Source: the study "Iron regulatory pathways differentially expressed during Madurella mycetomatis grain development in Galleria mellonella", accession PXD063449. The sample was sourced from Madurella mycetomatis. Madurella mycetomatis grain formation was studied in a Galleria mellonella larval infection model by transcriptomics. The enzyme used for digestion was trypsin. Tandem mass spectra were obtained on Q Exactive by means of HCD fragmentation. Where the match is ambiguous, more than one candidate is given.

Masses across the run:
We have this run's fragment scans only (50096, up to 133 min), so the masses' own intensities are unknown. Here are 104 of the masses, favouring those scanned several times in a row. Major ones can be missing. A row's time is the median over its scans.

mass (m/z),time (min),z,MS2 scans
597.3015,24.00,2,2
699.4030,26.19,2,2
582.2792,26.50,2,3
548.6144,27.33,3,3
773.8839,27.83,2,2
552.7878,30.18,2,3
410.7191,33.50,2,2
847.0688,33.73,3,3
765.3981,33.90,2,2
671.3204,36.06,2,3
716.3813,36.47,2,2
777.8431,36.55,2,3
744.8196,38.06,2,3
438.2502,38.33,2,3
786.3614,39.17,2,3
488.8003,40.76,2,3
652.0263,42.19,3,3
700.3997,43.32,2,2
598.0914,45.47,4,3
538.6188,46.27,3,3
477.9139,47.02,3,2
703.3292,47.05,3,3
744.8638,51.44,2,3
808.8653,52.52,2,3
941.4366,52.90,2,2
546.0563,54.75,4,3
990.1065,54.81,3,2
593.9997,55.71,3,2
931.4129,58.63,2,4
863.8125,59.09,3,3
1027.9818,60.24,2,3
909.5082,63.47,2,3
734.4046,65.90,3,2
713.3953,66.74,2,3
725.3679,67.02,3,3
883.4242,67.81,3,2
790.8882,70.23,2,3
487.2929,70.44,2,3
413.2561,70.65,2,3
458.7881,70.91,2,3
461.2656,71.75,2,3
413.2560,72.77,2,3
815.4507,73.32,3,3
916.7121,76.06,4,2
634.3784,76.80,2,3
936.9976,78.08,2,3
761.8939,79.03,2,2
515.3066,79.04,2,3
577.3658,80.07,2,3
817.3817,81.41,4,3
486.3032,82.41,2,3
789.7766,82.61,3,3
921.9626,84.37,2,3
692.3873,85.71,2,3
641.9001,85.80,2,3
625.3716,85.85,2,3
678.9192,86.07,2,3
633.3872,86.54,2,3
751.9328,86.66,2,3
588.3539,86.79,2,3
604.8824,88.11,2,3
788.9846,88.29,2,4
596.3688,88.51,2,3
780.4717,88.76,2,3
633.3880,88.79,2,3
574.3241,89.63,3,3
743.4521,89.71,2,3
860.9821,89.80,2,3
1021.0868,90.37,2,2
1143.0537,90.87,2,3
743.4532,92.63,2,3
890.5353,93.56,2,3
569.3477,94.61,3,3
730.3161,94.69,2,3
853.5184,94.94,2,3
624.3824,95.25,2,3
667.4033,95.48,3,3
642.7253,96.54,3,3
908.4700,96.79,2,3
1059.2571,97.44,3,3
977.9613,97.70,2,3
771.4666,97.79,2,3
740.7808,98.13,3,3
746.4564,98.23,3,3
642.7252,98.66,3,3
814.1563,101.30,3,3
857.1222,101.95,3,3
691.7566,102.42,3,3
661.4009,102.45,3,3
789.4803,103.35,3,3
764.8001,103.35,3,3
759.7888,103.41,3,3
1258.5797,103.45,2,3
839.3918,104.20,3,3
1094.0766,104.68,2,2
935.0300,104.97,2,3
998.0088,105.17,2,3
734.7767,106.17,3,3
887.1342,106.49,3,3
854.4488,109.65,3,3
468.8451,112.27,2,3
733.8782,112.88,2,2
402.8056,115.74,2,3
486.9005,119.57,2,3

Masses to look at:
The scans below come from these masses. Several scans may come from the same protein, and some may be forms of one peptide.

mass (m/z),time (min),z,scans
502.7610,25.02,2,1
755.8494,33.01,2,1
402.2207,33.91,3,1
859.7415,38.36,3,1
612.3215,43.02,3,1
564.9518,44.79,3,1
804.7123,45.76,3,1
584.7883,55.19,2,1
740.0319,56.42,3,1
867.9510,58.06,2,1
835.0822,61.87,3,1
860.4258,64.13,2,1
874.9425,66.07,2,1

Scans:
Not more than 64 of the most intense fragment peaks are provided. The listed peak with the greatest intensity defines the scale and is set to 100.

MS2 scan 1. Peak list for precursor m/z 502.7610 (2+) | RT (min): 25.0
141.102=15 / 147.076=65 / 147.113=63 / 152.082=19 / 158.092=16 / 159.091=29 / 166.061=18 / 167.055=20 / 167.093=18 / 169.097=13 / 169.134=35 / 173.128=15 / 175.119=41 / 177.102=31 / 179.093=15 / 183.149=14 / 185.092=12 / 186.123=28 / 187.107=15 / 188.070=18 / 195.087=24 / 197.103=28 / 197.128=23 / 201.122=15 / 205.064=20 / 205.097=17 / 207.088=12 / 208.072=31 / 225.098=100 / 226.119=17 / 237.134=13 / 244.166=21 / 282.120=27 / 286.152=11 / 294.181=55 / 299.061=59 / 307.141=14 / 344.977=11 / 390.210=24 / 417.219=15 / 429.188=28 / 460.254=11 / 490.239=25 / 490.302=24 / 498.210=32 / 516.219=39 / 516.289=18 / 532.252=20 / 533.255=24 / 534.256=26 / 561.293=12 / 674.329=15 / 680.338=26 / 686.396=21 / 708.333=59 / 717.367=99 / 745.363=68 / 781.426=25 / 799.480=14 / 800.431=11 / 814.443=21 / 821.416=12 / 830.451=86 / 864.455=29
Putative peptide: unknown

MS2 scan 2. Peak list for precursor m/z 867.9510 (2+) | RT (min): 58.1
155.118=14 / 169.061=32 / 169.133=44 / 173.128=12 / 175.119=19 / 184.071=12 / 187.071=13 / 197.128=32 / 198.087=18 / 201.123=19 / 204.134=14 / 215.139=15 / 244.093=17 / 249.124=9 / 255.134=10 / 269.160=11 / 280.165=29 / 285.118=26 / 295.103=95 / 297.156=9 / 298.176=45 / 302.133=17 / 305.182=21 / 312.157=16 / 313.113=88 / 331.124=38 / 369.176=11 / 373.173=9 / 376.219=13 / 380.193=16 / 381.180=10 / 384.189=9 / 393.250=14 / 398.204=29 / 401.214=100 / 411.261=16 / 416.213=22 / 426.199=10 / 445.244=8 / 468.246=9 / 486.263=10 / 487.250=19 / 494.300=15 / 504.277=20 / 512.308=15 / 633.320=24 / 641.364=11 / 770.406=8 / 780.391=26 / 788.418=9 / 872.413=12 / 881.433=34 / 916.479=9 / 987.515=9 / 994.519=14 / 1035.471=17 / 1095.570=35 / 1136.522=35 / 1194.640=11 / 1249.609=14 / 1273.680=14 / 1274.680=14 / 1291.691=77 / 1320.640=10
Putative peptide: EGGSIPVTLTFEQATGK
ID confidence: 0.99
From: Cys-Gly metallodipeptidase dug1 (MMYC01_205221, A0A175W7S5)
Peaks accounted for: 313.113: b4-H2O, 1291.691: y12, 298.176: SIP internal, 331.124: b4, 1095.570: y10, 881.433: y8, 169.061: b2-H2O, 280.165: SIP-H2O internal, 780.391: y7, 633.320: y6, 305.182: y3, 504.277: y5, 487.250: y5-NH3, 244.093: b3, 411.261: IPVT internal, 512.308: PVTLT internal, 994.519: y9, 1274.680: y12-H2O iso1, 204.134: y2, 1273.680: y12-H2O, 187.071: b2, 376.219: y4, 1194.640: y11, 486.263: y5-H2O, 426.199: b5-H2O
Another precursor seems to contribute: ISVDALTYNEIDPER, 2+, precursor 867.93. Ions: 175.119: y1, 201.123: b2, 401.214: y3, 872.413: y7, 1035.471: y8, 1136.522: y9, 1249.609: y10, 1320.640: y11

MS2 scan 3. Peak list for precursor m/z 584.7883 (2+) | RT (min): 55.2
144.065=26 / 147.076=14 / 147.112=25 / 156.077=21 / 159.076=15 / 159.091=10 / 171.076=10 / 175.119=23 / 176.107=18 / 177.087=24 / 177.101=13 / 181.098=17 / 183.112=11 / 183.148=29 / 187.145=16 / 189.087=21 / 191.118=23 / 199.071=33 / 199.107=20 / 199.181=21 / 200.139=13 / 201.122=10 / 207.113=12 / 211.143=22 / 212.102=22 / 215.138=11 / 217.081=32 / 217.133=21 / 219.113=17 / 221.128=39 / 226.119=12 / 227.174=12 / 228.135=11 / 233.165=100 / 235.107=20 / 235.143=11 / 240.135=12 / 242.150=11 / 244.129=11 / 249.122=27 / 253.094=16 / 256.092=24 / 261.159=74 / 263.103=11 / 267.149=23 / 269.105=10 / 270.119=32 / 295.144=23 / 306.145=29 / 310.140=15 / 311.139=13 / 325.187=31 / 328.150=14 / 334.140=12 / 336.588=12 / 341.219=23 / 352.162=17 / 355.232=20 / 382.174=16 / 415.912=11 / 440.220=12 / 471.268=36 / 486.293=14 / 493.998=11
Putative peptide: none found

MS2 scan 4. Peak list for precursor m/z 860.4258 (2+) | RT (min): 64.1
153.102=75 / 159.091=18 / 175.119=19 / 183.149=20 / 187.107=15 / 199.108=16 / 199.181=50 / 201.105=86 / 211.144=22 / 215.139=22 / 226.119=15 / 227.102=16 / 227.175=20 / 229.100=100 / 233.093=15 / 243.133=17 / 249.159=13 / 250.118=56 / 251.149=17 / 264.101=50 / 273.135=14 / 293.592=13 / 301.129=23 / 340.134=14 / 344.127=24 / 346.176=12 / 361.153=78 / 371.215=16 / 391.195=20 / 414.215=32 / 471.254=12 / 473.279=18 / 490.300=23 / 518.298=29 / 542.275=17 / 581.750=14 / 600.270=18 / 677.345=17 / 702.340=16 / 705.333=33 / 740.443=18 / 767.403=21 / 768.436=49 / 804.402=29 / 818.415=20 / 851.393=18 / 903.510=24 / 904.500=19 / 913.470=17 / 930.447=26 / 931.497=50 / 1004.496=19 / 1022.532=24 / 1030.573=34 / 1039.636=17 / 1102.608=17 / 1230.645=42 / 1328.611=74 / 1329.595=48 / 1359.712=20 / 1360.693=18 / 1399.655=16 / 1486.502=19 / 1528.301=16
Putative peptide: LLGAYLHYVAEEPMN
ID confidence: 0.99
From: Cys-Gly metallodipeptidase dug1 (MMYC01_205221, A0A175W7S5)
Peaks accounted for: 361.153: y3, 931.497: b8, 264.101: y2, 199.181: a2, 768.436: b7, 1230.645: b11, 1030.573: b9, 414.215: YLH internal, 518.298: b5, 344.127: y3-NH3, 903.510: a8, 490.300: a5, 227.175: b2, 1359.712: b12, 740.443: a7

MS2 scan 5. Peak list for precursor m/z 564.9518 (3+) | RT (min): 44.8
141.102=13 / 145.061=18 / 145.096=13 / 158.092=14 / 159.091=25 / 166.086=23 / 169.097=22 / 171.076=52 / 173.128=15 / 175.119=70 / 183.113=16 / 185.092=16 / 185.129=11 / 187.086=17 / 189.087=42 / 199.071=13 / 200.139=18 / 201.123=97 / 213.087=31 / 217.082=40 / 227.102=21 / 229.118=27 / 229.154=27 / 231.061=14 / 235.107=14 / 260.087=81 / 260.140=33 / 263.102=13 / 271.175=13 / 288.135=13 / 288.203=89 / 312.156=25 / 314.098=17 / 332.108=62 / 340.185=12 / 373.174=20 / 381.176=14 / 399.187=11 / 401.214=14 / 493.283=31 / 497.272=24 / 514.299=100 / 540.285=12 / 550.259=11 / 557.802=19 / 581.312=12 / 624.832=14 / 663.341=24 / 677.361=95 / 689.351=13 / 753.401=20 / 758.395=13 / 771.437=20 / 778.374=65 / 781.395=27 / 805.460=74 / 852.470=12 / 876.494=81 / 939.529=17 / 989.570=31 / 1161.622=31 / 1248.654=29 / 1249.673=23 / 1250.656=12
Putative peptide: TDDISGDLAKYPELR
ID confidence: 0.99
From: BSD domain-containing protein 1-B (MMYC01_206410, A0A175VZE8)
Peaks accounted for: 514.299: y4, 201.123: IS internal, 677.361: y5, 288.203: y2, 260.087: SGD internal, 876.494: y7, 805.460: y6, 175.119: y1, 332.108: b3, 189.087: a2, 217.082: b2, 989.570: y8, 1161.622: y10, 1248.654: y11, 229.118: DI internal, 497.272: y4-NH3, 227.102: PE internal, 373.174: DISG internal, 200.139: AK internal, 145.061: SG internal, 314.098: b3-H2O, 183.113: IS-H2O internal, 173.128: IS-CO internal, 158.092: y1-NH3, 624.832: y11++, 231.061: DD internal, 199.071: b2-H2O, 271.175: y2-NH3, 581.312: y10++, 340.185: PEL internal, 185.129: LA internal

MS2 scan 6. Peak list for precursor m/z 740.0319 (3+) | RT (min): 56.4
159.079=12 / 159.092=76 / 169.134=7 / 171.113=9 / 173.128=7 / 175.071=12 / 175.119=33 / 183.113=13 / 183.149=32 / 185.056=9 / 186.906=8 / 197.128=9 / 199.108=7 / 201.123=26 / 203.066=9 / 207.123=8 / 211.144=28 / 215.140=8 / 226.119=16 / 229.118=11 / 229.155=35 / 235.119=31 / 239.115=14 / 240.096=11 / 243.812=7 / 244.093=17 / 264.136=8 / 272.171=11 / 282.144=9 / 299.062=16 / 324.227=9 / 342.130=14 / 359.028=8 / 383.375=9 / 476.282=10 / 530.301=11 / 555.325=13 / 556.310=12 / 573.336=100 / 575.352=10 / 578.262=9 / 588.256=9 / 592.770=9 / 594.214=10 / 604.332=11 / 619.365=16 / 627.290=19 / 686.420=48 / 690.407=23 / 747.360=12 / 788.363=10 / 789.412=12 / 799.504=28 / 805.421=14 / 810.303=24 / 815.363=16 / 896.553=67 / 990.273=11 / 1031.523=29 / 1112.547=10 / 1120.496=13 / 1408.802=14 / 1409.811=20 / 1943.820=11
Putative peptide: DSGSNDPHPAGTWPILPTTVR
ID confidence: 0.90
From: Rhodopsin domain-containing protein (MMYC01_203806, A0A175W8E0)
Peaks accounted for: 573.336: y5, 159.092: W immonium, 896.553: y8, 686.420: y6, 175.119: y1, 799.504: y7, 810.303: b8, 1409.811: y13 iso1, 226.119: PAG internal, 1408.802: y13, 555.325: y5-H2O, 175.071: a2, 556.310: y5-NH3, 476.282: y4, 185.056: b2-H2O, 203.066: b2, 324.227: PIL internal

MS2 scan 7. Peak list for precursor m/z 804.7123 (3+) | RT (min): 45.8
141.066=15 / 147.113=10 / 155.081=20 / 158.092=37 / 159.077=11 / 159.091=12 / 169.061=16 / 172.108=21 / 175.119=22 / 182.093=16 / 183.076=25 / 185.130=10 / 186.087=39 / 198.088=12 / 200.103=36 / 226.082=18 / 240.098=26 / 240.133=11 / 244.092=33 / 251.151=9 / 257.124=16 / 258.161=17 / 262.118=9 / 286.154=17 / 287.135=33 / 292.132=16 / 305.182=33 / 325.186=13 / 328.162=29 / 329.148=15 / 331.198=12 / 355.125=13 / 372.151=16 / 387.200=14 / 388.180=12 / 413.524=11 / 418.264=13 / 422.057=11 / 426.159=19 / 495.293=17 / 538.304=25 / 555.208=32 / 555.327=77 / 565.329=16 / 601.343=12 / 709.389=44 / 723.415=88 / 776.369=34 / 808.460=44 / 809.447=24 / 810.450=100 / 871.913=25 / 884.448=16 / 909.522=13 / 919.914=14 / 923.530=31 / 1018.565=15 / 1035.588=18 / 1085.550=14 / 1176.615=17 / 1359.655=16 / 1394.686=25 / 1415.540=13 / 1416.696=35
Putative peptide: NAADGLEMTDYGNHLSPAPPVSR
ID confidence: 0.90
From: Rhodopsin domain-containing protein (MMYC01_203806, A0A175W8E0)
Peaks accounted for: 810.450: y8, 723.415: y7, 555.327: y5, 186.087: b2, 158.092: a2, 244.092: ADG internal, 923.530: y9, 240.098: b3-NH3, 538.304: y5-NH3, 175.119: y1, 172.108: y3-H2O++, 257.124: b3, 169.061: b2-NH3, 372.151: b4, 355.125: b4-NH3

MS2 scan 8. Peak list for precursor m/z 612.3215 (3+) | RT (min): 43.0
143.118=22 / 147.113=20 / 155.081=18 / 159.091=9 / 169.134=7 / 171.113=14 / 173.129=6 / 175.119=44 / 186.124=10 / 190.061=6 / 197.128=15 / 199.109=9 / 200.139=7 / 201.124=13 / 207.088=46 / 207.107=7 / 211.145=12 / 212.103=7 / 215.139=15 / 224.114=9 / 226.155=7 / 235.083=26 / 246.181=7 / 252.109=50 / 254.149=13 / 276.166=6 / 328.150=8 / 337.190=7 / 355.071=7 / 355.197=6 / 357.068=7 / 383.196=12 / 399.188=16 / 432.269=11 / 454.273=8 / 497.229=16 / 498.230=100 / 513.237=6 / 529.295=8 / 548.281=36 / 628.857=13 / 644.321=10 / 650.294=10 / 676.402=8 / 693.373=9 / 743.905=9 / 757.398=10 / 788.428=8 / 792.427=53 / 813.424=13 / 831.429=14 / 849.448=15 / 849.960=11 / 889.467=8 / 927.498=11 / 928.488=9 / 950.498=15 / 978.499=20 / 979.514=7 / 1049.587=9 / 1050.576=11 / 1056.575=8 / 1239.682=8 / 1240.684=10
Putative peptide: HNPTEALQGLLNDTRR
ID confidence: 0.99
From: Small ribosomal subunit protein bS18m (MMYC01_203240, A0A175W6W6)
Peaks accounted for: 792.427: y14++, 252.109: b2, 175.119: y1, 235.083: b2-NH3, 399.188: PTEA internal, 849.448: y15++, 628.857: y11++, 432.269: y3, 927.498: y8-NH3, 650.294: b6, 757.398: y6-NH3, 644.321: y5-NH3, 1240.684: y11-NH3 iso1, 224.114: a2, 743.905: y13++, 693.373: y12++, 1239.682: y11-NH3, 328.150: PTE internal

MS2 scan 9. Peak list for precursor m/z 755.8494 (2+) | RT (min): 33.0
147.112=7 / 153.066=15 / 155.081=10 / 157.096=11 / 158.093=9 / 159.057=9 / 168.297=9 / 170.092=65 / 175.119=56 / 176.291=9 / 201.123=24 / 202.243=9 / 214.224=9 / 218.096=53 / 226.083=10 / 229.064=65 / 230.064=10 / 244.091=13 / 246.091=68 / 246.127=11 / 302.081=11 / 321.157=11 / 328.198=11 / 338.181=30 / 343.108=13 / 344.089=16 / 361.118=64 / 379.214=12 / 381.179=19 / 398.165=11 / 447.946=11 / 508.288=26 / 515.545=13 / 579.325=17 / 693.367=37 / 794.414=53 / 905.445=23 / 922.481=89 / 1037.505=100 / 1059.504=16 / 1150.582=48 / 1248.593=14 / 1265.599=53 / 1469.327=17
Putative peptide: NMDIDQTNAAVYR
ID confidence: 0.99
From: Cys-Gly metallodipeptidase dug1 (MMYC01_205221, A0A175W7S5)
Peaks accounted for: 1037.505: y9, 922.481: y8, 246.091: b2, 229.064: b2-NH3, 361.118: b3, 175.119: y1, 218.096: a2, 1265.599: y11, 794.414: y7, 1150.582: y10, 693.367: y6, 338.181: y2, 508.288: y4, 905.445: y8-NH3, 579.325: y5, 344.089: b3-NH3, 1248.593: y11-NH3, 244.091: DQ internal, 343.108: b3-H2O, 321.157: y2-NH3, 158.093: y1-NH3

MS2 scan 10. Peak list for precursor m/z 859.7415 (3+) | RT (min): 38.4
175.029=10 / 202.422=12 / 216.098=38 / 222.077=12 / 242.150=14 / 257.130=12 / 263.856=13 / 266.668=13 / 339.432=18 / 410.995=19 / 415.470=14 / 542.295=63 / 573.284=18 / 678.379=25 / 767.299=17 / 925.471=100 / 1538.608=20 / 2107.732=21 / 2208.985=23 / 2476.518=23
Putative peptide: SQAGSDASYDVVGATSGVPSQAPNSPK
ID confidence: 0.60
From: BSD domain-containing protein 1-B (MMYC01_206410, A0A175VZE8), if the peptide is right
Peaks accounted for: 925.471: y9, 542.295: y5, 216.098: b2

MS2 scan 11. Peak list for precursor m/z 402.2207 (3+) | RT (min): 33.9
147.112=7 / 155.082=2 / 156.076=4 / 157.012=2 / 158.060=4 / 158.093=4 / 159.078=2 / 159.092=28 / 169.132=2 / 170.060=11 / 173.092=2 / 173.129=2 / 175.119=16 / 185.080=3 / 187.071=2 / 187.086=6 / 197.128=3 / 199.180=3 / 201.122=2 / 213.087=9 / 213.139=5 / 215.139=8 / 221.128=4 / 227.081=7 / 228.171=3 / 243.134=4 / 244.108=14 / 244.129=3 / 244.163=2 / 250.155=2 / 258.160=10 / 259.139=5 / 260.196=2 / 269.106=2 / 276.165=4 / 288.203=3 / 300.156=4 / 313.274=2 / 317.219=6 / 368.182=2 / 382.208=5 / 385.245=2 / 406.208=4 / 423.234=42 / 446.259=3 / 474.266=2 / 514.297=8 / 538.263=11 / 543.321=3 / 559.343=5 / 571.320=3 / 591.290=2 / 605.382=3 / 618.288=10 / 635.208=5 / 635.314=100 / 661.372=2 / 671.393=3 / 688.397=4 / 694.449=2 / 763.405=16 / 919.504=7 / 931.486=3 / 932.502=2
Putative peptide: VWGVKPDFTR
ID confidence: 0.99
From: Cys-Gly metallodipeptidase dug1 (MMYC01_205221, A0A175W7S5)
Peaks accounted for: 635.314: y5, 423.234: y3, 159.092: W immonium, 763.405: y6, 175.119: y1, 244.108: WG internal, 538.263: y4, 258.160: a2, 618.288: y5-NH3, 213.087: PD internal, 919.504: y8, 382.208: y6++, 259.139: y2-NH3, 158.093: y1-NH3, 406.208: y3-NH3, 276.165: y2, 228.171: VK internal

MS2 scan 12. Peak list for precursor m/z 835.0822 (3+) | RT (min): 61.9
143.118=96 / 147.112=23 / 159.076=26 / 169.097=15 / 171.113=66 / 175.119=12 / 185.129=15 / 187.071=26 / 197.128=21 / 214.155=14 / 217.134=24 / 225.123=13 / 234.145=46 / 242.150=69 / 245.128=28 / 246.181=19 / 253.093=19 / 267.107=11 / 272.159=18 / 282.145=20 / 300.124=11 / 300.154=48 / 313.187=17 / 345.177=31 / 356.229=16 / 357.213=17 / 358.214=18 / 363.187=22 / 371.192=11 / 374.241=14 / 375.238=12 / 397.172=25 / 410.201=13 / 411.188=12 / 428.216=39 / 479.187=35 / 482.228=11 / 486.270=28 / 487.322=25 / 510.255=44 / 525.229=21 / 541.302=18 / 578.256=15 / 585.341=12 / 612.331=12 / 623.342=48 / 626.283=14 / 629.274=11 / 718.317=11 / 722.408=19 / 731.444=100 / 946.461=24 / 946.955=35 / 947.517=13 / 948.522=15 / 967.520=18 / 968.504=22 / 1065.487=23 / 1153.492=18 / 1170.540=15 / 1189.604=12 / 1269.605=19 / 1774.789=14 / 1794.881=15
Putative peptide: DAIQIAPPSDQTGNQGSTVLFESK
ID confidence: 0.99
From: BSD domain-containing protein 1-B (MMYC01_206410, A0A175VZE8)
Peaks accounted for: 300.154: b3, 623.342: y5, 234.145: y2, 510.255: y4, 428.216: b4, 946.955: y18++ iso1, 345.177: y3-H2O, 159.076: a2, 187.071: b2, 397.172: PPSD internal, 946.461: y18++, 147.112: y1, 363.187: y3, 525.229: PPSDQ internal, 282.145: b3-H2O, 722.408: y6, 541.302: b5, 272.159: a3, 967.520: y9, 313.187: AIQ internal, 1794.881: y17, 410.201: b4-H2O, 411.188: b4-NH3, 612.331: b6

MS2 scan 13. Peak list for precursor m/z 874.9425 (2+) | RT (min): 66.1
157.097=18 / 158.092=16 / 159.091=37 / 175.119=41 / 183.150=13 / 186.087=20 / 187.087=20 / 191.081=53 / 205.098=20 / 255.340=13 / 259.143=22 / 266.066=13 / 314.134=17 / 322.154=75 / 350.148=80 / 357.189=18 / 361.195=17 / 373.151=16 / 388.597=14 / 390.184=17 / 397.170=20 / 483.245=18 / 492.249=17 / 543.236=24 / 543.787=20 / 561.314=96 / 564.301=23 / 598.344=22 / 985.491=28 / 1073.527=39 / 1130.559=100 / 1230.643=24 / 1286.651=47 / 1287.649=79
Putative peptide: YWIGVGAQPTDTVWR
ID confidence: 0.99
From: Ribosomal protein S16, mitochondrial (MMYC01_203353, A0A175WAM6)
Peaks accounted for: 1130.559: y10, 561.314: y4, 350.148: b2, 322.154: a2, 1286.651: y12, 175.119: y1, 1073.527: b10, 159.091: W immonium, 357.189: WIG internal, 157.097: GV internal, 361.195: y2, 314.134: PTD internal, 158.092: y1-NH3

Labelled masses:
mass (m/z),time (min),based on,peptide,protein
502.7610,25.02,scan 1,unknown,-
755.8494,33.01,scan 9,NMDIDQTNAAVYR,Cys-Gly metallodipeptidase dug1 (A0A175W7S5)
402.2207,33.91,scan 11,VWGVKPDFTR,Cys-Gly metallodipeptidase dug1 (A0A175W7S5)
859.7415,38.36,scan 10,SQAGSDASYDVVGATSGVPSQAPNSPK (uncertain),"BSD domain-containing protein 1-B (A0A175VZE8), if the peptide is right"
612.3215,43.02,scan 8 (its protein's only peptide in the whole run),HNPTEALQGLLNDTRR,Small ribosomal subunit protein bS18m (A0A175W6W6) (rests on one peptide)
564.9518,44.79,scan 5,TDDISGDLAKYPELR,BSD domain-containing protein 1-B (A0A175VZE8)
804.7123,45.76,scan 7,NAADGLEMTDYGNHLSPAPPVSR,Rhodopsin domain-containing protein (A0A175W8E0)
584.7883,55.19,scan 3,unknown,-
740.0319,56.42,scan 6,DSGSNDPHPAGTWPILPTTVR,Rhodopsin domain-containing protein (A0A175W8E0)
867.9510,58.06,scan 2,EGGSIPVTLTFEQATGK,Cys-Gly metallodipeptidase dug1 (A0A175W7S5)
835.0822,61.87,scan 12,DAIQIAPPSDQTGNQGSTVLFESK,BSD domain-containing protein 1-B (A0A175VZE8)
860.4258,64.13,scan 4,LLGAYLHYVAEEPMN,Cys-Gly metallodipeptidase dug1 (A0A175W7S5)
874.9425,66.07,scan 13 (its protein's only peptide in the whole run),YWIGVGAQPTDTVWR,"Ribosomal protein S16, mitochondrial (A0A175WAM6) (rests on one peptide)"

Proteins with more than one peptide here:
- Scans 2, 4, 9 and 11: 4 peptides of Cys-Gly metallodipeptidase dug1 (MMYC01_205221, A0A175W7S5). These scans cover residues 346-358, 403-429 and 461-475 of its 475 residues.
- Scans 5 and 12: 2 peptides of BSD domain-containing protein 1-B (MMYC01_206410, A0A175VZE8). These scans cover residues 185-208 and 257-271 of its 432 residues. Scan 10 may belong here too.
- Scans 6 and 7: 2 peptides of Rhodopsin domain-containing protein (MMYC01_203806, A0A175W8E0). These scans cover residues 333-353 and 376-398 of its 412 residues.